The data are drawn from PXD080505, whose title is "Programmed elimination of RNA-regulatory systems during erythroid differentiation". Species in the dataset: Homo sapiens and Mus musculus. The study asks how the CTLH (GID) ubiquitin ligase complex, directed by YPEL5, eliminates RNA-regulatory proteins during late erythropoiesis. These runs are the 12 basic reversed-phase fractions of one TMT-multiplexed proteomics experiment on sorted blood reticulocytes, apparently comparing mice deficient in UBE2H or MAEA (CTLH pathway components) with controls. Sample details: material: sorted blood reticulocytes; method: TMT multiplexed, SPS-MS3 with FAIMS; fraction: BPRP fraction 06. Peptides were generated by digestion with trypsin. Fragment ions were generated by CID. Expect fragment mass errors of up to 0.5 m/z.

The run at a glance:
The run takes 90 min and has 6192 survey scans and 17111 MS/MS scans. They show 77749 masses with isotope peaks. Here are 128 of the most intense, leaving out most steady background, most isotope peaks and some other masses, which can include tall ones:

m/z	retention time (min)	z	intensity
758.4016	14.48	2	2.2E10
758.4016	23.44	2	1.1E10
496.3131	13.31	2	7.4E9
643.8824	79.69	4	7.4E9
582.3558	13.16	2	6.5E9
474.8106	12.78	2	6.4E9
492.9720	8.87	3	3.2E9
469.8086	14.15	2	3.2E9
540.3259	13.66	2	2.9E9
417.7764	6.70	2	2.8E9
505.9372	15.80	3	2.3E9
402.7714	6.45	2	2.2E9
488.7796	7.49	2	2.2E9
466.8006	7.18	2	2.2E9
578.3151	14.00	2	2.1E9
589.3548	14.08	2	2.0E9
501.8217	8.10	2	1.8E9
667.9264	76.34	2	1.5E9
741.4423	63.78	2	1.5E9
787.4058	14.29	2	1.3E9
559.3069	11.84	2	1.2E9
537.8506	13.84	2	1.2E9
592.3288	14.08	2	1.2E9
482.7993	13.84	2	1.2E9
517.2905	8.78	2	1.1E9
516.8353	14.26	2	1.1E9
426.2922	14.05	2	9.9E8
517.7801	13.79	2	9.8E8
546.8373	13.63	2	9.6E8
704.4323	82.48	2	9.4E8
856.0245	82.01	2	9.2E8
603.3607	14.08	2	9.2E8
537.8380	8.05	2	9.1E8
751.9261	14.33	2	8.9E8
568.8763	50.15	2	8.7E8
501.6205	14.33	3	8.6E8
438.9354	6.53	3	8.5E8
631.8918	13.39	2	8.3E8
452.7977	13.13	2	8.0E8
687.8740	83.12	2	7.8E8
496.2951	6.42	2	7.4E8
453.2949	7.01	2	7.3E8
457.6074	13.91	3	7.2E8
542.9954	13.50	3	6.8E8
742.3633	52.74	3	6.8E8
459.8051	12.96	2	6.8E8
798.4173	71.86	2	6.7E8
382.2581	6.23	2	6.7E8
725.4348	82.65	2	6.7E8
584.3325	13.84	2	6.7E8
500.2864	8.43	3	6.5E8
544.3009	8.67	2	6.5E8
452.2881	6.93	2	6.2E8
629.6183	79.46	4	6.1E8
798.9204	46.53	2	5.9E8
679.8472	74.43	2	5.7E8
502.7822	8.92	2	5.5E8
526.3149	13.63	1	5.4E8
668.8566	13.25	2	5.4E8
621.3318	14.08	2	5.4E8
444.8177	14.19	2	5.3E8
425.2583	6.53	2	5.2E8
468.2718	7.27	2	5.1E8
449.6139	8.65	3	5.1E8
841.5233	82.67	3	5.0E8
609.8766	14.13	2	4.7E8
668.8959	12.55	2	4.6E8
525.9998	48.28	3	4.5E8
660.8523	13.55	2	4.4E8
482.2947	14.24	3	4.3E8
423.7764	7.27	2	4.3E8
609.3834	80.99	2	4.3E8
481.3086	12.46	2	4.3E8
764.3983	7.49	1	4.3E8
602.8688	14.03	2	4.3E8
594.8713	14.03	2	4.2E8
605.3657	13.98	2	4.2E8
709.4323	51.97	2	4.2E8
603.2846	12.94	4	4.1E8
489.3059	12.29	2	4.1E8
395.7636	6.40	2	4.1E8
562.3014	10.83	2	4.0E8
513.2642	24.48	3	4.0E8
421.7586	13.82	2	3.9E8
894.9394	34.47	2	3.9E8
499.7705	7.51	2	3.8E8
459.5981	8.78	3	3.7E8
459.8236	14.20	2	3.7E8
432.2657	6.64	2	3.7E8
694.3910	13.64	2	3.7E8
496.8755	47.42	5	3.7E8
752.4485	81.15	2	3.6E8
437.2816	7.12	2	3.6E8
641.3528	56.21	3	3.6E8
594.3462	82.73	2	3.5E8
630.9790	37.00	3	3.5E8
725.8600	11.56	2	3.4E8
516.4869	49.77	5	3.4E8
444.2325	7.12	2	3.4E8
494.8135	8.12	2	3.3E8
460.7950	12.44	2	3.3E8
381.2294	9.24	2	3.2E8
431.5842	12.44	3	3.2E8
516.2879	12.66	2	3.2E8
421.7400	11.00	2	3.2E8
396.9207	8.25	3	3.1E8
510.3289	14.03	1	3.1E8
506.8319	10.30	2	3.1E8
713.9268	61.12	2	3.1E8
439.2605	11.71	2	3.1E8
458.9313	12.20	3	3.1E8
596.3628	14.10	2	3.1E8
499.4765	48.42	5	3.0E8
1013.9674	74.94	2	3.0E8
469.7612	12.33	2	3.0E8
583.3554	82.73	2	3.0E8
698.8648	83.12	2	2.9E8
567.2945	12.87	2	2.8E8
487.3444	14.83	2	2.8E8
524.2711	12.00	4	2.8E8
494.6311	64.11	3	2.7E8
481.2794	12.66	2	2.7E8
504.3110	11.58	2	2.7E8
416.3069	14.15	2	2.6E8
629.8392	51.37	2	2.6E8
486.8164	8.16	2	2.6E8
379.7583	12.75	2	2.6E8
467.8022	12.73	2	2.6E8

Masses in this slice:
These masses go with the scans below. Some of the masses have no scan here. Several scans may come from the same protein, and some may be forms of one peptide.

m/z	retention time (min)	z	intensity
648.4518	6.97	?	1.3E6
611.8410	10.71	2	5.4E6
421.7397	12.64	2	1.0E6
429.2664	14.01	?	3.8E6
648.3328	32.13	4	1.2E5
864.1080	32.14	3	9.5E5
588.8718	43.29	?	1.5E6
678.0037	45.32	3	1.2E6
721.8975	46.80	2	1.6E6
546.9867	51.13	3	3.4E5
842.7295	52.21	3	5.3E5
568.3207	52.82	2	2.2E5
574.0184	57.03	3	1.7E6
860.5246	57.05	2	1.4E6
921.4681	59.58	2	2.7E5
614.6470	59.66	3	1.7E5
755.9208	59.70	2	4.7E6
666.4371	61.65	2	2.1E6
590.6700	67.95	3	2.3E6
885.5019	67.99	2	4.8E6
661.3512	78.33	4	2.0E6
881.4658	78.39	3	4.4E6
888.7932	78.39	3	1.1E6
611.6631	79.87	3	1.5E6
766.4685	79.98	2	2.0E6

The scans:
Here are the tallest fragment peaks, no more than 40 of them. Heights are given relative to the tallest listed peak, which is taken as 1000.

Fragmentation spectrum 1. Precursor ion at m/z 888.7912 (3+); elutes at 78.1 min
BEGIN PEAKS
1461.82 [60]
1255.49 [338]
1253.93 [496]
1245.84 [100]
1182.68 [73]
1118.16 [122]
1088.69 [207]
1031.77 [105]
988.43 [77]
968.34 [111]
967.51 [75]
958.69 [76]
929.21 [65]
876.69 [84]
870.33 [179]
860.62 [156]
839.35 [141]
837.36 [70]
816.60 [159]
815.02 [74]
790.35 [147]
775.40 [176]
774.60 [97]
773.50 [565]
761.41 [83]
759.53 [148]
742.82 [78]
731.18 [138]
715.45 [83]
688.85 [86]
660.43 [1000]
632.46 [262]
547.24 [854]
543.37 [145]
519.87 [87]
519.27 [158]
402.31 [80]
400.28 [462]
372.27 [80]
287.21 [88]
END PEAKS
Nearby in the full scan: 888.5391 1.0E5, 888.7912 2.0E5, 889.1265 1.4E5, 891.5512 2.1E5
Possible identities:
1. (+229.16)-AEITSQESQISSYEEELLK(+229.16) with a sodium ion in place of a proton (+21.982 Da) (unlocalised), probability 40%
2. something else, probability 60%
Explained peaks:
402.31 a2
543.37 b3
839.35 y12++
860.62 y5
988.43 b7
1031.77 b16++
1088.69 b17++
1118.16 y17++
1182.68 y18++
1461.82 y10

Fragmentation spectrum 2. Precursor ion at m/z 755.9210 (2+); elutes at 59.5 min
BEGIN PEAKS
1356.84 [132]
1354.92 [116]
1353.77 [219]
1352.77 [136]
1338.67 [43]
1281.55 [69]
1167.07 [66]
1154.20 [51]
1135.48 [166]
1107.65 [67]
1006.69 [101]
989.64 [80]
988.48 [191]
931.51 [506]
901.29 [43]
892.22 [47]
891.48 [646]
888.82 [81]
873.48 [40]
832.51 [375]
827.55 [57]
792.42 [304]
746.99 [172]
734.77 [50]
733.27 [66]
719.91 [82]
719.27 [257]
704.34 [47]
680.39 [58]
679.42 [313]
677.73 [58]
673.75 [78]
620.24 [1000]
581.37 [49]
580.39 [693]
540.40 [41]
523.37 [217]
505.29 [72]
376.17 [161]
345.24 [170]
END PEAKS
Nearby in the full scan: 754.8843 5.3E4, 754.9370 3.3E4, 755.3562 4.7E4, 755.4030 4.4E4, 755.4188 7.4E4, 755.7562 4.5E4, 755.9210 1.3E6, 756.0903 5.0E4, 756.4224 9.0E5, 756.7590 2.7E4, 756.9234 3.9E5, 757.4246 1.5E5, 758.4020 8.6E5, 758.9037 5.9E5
Possible identities:
1. (+229.16)-DC(+57.02)DVLVGFK(+229.16), probability 99%
Explained peaks:
345.24 b1
376.17 y1
523.37 y2
580.39 y3
581.37 y3 isotope
620.24 b3
679.42 y4
680.39 y4 isotope
719.27 b4
746.99 p-H2O++
792.42 y5
832.51 b5
873.48 y6-H2O
891.48 y6
931.51 b6
988.48 b7
1006.69 y7
1107.65 a8
1135.48 b8

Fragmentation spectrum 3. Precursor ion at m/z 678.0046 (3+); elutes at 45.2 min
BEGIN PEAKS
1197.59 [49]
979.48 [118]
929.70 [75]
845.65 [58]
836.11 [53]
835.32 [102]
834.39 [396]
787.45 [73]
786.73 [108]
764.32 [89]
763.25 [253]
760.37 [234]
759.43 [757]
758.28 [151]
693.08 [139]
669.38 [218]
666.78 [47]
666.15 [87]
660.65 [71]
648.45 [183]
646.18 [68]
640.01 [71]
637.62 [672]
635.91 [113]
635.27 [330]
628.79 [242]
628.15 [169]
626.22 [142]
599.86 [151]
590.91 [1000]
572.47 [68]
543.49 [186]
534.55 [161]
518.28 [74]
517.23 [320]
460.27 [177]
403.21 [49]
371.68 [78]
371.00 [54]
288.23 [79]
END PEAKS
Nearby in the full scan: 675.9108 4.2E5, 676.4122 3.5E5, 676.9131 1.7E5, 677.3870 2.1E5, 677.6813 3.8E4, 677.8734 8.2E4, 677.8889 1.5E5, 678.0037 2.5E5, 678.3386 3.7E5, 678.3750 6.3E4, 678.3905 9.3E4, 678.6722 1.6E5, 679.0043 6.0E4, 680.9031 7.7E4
Possible identities:
1. (+229.16)-DNQTAPQTLADMGGDLR, probability 99%
Explained peaks:
288.23 y2
403.21 y3
460.27 y4
517.23 y5
518.28 y5 isotope
534.55 b8-H2O++
543.49 b8++
590.91 b9-H2O++
599.86 b9++
628.79 y12-NH3++ or y12-H2O++
635.27 b10++
637.62 y12++
648.45 y6
693.08 b11++
758.28 b12++
759.43 b5
760.37 b5 isotope
763.25 y7
764.32 y7 isotope
834.39 y8
835.32 y8 isotope
929.70 b16++

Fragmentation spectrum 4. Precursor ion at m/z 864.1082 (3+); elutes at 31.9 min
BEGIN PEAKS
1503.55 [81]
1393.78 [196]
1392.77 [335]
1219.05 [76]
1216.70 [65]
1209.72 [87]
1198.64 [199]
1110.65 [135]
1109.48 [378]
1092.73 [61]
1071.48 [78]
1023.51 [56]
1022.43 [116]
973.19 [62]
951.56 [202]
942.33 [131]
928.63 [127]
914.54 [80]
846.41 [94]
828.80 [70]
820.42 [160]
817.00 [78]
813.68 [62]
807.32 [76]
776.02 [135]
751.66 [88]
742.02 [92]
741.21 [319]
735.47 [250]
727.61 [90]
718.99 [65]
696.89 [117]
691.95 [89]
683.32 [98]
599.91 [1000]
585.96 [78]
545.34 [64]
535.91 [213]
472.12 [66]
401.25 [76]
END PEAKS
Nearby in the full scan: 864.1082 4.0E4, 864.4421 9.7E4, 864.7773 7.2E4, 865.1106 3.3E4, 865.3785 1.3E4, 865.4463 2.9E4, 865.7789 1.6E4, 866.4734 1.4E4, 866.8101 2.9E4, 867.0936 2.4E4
Possible identities:
1. (+229.16)-REEGQLQQPSVSASEGTGLMTR, probability 90%
Explained peaks:
472.12 b6++
535.91 b7++
599.91 b8++
683.32 b4-H2O
691.95 b10++
696.89 y14++
735.47 y7
741.21 b11++
776.02 b12-H2O++
820.42 b13++
846.41 y8-H2O
914.54 a6
928.63 b15++
942.33 b6
951.56 y9
1022.43 y10
1023.51 y10 isotope
1092.73 b19++
1109.48 y11
1110.65 y11 isotope
1198.64 b8
1392.77 y14
1393.78 y14 isotope

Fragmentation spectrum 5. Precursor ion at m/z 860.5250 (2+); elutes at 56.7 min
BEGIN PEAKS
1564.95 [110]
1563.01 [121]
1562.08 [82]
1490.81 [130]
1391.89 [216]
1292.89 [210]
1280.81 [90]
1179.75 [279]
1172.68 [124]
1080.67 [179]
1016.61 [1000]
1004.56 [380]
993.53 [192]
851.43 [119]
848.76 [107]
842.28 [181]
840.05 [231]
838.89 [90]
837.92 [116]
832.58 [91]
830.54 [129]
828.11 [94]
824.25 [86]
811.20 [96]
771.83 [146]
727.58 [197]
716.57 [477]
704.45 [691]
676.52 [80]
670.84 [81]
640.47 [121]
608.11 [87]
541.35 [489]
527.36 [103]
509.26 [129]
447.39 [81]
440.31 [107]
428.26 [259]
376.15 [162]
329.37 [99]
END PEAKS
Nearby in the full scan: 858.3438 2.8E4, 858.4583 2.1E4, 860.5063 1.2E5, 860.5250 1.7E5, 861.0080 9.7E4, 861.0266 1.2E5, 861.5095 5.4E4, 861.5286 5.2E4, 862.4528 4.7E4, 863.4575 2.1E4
Possible identities:
1. (+229.16)-VVLYPSNQTLK(+229.16), probability 98%
Explained peaks:
329.37 b1
376.15 y1
428.26 b2
509.26 y7++
541.35 b3
676.52 a4
704.45 b4
832.58 y5
851.43 p-H2O++
1016.61 y7
1179.75 y8
1292.89 y9
1391.89 y10

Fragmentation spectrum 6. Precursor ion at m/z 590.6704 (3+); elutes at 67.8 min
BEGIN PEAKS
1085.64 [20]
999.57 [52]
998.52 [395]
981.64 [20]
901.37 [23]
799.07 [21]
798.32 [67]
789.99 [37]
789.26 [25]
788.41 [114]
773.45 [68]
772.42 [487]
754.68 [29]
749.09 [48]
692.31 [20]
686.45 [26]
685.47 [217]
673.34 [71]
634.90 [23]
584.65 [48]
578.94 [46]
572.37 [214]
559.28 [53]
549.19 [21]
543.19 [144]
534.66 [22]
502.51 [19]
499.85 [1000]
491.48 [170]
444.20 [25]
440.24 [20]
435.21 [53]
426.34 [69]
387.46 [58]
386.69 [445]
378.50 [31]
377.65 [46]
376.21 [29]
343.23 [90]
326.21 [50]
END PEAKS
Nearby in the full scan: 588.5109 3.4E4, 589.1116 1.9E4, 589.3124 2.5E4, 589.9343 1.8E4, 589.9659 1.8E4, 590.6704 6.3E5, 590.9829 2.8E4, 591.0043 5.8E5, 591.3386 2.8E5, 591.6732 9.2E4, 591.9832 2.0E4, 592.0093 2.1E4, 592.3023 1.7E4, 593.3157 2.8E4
Possible identities:
1. (+229.16)-TLQISPLDNGDLVR, probability 99%
Explained peaks:
343.23 b4++
426.34 b2-H2O
444.20 b2
491.48 y9-NH3++ or b7++
499.85 y9++
543.19 y10++
559.28 y5
572.37 b3
634.90 b10++
673.34 y6
685.47 b4
686.45 b4 isotope
692.31 b11++
749.09 b12++
772.42 b5
773.45 b5 isotope
788.41 y7
789.26 y7 isotope
901.37 y8
998.52 y9
999.57 y9 isotope
1085.64 y10

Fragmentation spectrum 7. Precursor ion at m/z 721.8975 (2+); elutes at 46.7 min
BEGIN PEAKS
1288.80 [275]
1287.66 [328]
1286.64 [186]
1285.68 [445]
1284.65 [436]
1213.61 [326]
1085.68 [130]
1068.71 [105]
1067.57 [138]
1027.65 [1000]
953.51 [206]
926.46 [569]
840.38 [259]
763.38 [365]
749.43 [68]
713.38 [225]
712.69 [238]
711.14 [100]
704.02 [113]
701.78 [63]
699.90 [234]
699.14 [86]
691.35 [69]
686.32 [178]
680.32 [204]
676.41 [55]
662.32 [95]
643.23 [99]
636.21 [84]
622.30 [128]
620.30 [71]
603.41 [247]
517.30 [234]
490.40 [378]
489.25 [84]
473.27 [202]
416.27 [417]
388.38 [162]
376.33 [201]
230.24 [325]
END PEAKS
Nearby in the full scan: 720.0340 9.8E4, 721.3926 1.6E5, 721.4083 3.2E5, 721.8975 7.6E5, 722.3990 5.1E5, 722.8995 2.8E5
Possible identities:
1. (+229.16)-WTYC(+57.02)INK(+229.16), probability 99%
Explained peaks:
376.33 y1
388.38 a1
416.27 b1
473.27 y2-NH3
489.25 a2
490.40 y2
517.30 b2
603.41 y3
662.32 b3-H2O
680.32 b3
712.69 p-H2O++
763.38 y4
840.38 b4
926.46 y5
953.51 b5
1027.65 y6
1067.57 b6
1068.71 b6 isotope

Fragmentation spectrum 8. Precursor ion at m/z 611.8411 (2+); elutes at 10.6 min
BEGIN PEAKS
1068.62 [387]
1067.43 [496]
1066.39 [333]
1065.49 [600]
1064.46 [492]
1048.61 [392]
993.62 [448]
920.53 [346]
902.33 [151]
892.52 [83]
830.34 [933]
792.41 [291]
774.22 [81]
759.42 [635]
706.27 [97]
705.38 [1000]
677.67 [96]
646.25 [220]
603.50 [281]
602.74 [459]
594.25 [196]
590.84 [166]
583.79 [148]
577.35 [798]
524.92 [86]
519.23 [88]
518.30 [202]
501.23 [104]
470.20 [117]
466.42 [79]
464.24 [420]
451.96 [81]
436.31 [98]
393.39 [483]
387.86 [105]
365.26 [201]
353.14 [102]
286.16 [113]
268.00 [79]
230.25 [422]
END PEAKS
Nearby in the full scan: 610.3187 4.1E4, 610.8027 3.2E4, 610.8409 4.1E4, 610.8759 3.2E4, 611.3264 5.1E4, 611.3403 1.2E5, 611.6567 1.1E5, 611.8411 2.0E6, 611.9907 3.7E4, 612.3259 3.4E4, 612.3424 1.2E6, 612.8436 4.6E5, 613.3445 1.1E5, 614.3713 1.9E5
Possible identities:
1. (+229.16)-YALQSQQR, probability 99%
Explained peaks:
286.16 y2-NH3
365.26 a1
393.39 b1
436.31 a2
464.24 b2
501.23 y4-NH3
518.30 y4
519.23 y4 isotope
577.35 b3
602.74 p-H2O++
646.25 y5
705.38 b4
706.27 b4 isotope
759.42 y6
792.41 b5
830.34 y7
892.52 a6
920.53 b6
1048.61 b7

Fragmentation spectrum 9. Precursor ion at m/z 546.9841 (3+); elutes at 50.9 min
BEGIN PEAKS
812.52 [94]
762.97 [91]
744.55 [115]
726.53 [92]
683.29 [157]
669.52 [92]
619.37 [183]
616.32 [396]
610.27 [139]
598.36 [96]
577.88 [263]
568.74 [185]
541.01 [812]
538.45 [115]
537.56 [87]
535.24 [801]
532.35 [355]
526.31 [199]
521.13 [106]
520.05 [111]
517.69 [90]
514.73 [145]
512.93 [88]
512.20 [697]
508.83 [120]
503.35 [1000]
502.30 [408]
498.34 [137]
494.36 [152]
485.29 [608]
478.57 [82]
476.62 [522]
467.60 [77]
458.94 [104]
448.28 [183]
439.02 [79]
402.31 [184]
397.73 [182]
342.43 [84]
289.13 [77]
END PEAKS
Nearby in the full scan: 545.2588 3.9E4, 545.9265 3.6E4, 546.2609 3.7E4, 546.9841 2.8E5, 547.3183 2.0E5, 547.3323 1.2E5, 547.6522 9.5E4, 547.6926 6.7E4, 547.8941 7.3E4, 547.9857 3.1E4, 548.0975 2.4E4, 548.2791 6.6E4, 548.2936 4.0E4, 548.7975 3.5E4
Possible identities:
1. (+229.16)-VGVPTET(-18.01)GALTLNR, probability 50%
2. (+229.16)-VGVPTE(-18.01)TGALTLNR, probability 30%
3. (+229.16)-VGVPT(-18.01)ETGALTLNR, probability 10%
The fragments leave the site open.
Explained peaks for the first candidate:
289.13 y2
402.31 y3
448.28 b7++
476.62 b8++
485.29 b3
503.35 y4
512.20 b9++
541.01 p-H2O+++
568.74 b10++ or y11-H2O++
577.88 y11++
598.36 y5-H2O
616.32 y5
619.37 b11++
683.29 b5
744.55 y7
812.52 b6

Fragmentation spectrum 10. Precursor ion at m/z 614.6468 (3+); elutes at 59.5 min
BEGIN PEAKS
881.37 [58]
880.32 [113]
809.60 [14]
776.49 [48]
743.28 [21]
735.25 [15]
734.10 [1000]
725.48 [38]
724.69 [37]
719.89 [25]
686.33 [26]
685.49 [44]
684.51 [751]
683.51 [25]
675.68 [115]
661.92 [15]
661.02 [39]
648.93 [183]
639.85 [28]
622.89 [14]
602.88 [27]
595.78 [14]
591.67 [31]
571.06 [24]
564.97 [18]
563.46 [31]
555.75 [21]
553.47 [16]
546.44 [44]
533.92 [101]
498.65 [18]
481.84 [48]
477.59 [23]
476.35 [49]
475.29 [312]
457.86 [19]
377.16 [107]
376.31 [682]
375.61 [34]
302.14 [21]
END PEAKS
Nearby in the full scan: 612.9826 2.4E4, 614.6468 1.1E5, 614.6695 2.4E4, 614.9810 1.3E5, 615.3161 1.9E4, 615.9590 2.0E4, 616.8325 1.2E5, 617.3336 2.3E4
Possible identities:
1. (+229.16)-NSNMGFWDDAVK(+229.16), probability 99%
Explained peaks:
376.31 y1
377.16 y1 isotope
475.29 y2
476.35 y2 isotope
481.84 y6++
533.92 b7++
648.93 b9++
675.68 b10-H2O++ or b10-NH3++
684.51 b10++
734.10 b11++
776.49 y5
880.32 b6
881.37 b6 isotope

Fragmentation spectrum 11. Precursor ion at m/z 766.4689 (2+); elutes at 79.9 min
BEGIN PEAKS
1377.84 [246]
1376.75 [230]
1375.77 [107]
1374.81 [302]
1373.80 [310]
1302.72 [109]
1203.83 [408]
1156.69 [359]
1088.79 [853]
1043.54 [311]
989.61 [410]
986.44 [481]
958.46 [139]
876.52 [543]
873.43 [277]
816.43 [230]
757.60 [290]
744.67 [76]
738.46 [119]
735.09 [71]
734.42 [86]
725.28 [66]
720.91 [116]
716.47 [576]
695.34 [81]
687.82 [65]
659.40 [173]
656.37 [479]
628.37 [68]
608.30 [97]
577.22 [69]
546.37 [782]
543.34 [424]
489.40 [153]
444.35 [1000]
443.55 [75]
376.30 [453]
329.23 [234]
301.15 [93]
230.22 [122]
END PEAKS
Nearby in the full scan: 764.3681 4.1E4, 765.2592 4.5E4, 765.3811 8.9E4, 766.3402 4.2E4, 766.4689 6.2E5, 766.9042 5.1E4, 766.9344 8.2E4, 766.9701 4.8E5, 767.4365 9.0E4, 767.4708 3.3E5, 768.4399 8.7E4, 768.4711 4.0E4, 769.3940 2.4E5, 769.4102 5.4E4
Possible identities:
1. (+229.16)-VDVLC(+57.02)GIGIK(+229.16), probability 99%
Explained peaks:
301.15 a1
329.23 b1
376.30 y1
444.35 b2
489.40 y2
543.34 b3
546.37 y3
628.37 a4
656.37 b4
659.40 y4
716.47 y5
757.60 p-H2O++
816.43 b5
873.43 b6
876.52 y6
958.46 a7
986.44 b7
989.61 y7
1043.54 b8
1088.79 y8
1156.69 b9
1203.83 y9

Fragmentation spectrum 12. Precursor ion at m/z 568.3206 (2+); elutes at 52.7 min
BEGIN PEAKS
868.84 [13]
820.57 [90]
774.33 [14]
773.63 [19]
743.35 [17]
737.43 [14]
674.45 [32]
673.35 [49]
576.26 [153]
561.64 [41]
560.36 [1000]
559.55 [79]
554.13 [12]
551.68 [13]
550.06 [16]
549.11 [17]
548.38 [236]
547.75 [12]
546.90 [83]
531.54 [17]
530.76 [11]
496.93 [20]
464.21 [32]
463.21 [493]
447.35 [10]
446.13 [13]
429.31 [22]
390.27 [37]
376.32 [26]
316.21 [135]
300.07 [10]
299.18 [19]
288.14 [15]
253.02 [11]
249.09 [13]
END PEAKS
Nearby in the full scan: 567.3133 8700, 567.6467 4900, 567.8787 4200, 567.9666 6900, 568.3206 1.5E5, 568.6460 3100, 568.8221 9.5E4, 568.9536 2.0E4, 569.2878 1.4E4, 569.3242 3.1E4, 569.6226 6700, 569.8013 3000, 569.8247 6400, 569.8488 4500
Possible identities:
1. WEFIPSK(+229.16), probability 98%
Explained peaks:
316.21 b2
376.32 y1
463.21 b3
464.21 b3 isotope
548.38 a4
559.55 p-H2O++
560.36 y3
576.26 b4
673.35 b5
820.57 y5

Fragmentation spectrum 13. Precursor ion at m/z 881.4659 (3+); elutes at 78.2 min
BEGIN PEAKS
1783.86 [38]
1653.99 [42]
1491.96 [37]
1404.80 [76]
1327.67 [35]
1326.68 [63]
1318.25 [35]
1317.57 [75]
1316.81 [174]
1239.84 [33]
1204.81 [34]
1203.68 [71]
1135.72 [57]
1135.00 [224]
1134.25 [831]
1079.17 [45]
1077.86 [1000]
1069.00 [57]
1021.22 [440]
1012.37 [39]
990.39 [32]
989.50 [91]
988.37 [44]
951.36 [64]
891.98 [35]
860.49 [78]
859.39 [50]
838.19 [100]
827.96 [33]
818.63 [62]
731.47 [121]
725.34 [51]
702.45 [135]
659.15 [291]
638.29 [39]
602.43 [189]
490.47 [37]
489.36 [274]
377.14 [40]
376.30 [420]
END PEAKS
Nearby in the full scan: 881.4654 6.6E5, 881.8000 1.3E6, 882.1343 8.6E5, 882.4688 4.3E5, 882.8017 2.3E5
Possible identities:
1. (+229.16)-AEITSQESQISSYEEELLK(+229.16), probability 99%
Explained peaks:
376.30 y1
377.14 y1 isotope
489.36 y2
490.47 y2 isotope
602.43 y3
659.15 b10++
702.45 b11++
731.47 y4
818.63 b13-H2O++
827.96 y12++
859.39 b6
860.49 y5
891.98 b14++
988.37 b7
989.50 y6
990.39 y6 isotope
1021.22 b16++
1077.86 b17++
1134.25 b18++
1203.68 b9
1204.81 b9 isotope
1239.84 y8
1316.81 b10
1326.68 y9
1327.67 y9 isotope
1653.99 b13
1783.86 y13

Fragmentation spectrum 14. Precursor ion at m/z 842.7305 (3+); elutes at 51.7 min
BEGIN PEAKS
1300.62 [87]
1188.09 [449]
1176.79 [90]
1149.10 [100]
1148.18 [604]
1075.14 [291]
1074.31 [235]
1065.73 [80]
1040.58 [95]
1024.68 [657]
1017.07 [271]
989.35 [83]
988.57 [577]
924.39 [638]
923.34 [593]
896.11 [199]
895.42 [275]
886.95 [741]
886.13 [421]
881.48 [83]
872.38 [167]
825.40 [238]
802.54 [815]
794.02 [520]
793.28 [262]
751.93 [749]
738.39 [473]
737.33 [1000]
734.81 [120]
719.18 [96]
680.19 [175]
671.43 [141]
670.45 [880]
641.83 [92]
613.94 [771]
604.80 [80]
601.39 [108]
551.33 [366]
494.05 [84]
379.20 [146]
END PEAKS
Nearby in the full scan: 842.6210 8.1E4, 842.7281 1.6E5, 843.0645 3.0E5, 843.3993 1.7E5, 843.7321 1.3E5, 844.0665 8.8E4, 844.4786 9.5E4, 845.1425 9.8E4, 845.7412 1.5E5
Possible identities:
1. (+229.16)-HSAAVTEDGELYTWGEGDFGR, probability 99%
Explained peaks:
379.20 y3
494.05 y4
551.33 y5
604.80 b10-H2O++
613.94 b10++
641.83 y11-H2O++
670.45 b11++
680.19 y6
719.18 y7-H2O
734.81 y13-H2O++
737.33 y7
738.39 y7 isotope
751.93 b12++
802.54 b13++
895.42 b14++
923.34 y8
924.39 b15++
988.57 b16++
1017.07 b17++
1024.68 y9
1040.58 b8
1065.73 b18-H2O++
1074.31 b18++
1148.18 b19++
1176.79 b20++
1300.62 y11

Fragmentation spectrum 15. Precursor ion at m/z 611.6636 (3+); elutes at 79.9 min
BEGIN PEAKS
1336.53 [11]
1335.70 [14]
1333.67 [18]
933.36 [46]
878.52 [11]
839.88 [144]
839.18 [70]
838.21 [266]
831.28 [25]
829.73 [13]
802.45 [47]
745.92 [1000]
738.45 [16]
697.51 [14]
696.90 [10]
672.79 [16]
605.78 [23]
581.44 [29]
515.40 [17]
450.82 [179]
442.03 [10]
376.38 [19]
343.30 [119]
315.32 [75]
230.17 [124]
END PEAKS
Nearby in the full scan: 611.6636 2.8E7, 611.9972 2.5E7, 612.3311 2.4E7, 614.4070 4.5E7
Possible identities:
1. (+229.16)-IPGFC(+57.02)EGGFQIK(+229.16), carrying a sodium ion in place of a proton (+21.982 Da) at an undetermined site, probability 90%
Explained peaks:
315.32 a1
343.30 b1
605.78 p-H2O+++
745.92 y11++
878.52 y6

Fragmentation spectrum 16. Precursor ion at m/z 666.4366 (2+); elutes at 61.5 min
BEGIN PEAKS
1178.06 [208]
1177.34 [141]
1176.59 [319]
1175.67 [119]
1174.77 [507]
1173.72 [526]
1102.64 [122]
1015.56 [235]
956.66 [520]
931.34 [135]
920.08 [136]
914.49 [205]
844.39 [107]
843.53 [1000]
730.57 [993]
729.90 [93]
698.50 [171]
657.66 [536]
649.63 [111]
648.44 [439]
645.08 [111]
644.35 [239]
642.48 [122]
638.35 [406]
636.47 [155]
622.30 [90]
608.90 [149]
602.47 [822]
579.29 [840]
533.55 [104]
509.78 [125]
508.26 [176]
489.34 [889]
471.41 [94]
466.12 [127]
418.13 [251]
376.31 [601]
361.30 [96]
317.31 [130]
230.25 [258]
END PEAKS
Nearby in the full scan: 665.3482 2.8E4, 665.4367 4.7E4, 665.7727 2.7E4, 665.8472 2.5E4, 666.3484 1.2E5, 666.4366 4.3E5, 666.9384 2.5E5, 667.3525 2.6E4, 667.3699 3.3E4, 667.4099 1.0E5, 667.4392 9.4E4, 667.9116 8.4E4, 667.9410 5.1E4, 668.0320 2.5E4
Possible identities:
1. (+229.16)-STALQLLK(+229.16), probability 99%
Explained peaks:
317.31 b1
376.31 y1
418.13 b2
471.41 y2-H2O
489.34 y2 or b3
602.47 y3
657.66 p-H2O++
730.57 y4
843.53 y5 or b6
956.66 b7
1015.56 y7

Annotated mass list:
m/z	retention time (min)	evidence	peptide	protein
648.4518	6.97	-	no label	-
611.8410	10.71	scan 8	(+229.16)-YALQSQQR	Acaa2
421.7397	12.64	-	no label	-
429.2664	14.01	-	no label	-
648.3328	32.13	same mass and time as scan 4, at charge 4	(+229.16)-REEGQLQQPSVSASEGTGLMTR	Herc1
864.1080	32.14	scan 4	(+229.16)-REEGQLQQPSVSASEGTGLMTR	Herc1
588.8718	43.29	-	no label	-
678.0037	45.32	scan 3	(+229.16)-DNQTAPQTLADMGGDLR	Herc1
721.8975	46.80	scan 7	(+229.16)-WTYC(+57.02)INK(+229.16)	Herc1
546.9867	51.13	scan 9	(+229.16)-VGVPTET(-18.01)GALTLNR (site uncertain)	Acaa2
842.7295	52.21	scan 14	(+229.16)-HSAAVTEDGELYTWGEGDFGR	Herc1
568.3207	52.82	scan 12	WEFIPSK(+229.16)	Atp6v1a
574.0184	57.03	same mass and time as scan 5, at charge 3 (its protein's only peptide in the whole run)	(+229.16)-VVLYPSNQTLK(+229.16)	Thg1l (rests on one peptide)
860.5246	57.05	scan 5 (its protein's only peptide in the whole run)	(+229.16)-VVLYPSNQTLK(+229.16)	Thg1l (rests on one peptide)
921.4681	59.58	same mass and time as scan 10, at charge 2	(+229.16)-NSNMGFWDDAVK(+229.16)	Gigyf2
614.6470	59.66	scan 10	(+229.16)-NSNMGFWDDAVK(+229.16)	Gigyf2
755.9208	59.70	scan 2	(+229.16)-DC(+57.02)DVLVGFK(+229.16)	Serinc3
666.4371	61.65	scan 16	(+229.16)-STALQLLK(+229.16)	Aimp2
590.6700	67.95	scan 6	(+229.16)-TLQISPLDNGDLVR	Ptpn6
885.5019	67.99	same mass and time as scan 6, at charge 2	(+229.16)-TLQISPLDNGDLVR	Ptpn6
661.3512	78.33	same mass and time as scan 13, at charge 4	(+229.16)-AEITSQESQISSYEEELLK(+229.16)	Eps15
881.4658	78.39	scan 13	(+229.16)-AEITSQESQISSYEEELLK(+229.16)	Eps15
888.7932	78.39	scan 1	(+229.16)-AEITSQESQISSYEEELLK(+229.16) + a sodium ion in place of a proton (+21.982 Da) (site open) (only a guess)	Eps15, if the peptide is right
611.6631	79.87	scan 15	(+229.16)-IPGFC(+57.02)EGGFQIK(+229.16) and a sodium ion in place of a proton (+21.982 Da), position not fixed by the fragments	Serinc3
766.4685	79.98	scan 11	(+229.16)-VDVLC(+57.02)GIGIK(+229.16)	Herc1

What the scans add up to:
- Scans 2 and 15: 2 peptides of Serine incorporator 3 (Serinc3, Q9QZI9). These scans cover residues 68-79 and 88-96 of its 472 residues.
- Scans 3, 4, 7, 11 and 14: 5 peptides of HECT-type E3 ubiquitin transferase (Herc1, E9PZP8). These scans cover residues 522-542, 1467-1488, 2227-2233, 3399-3415 and 4231-4240 of its 4859 residues.
- Scans 8 and 9: 2 peptides of 3-ketoacyl-CoA thiolase, mitochondrial (Acaa2, Q8BWT1). These scans cover residues 77-90 and 182-189 of its 397 residues.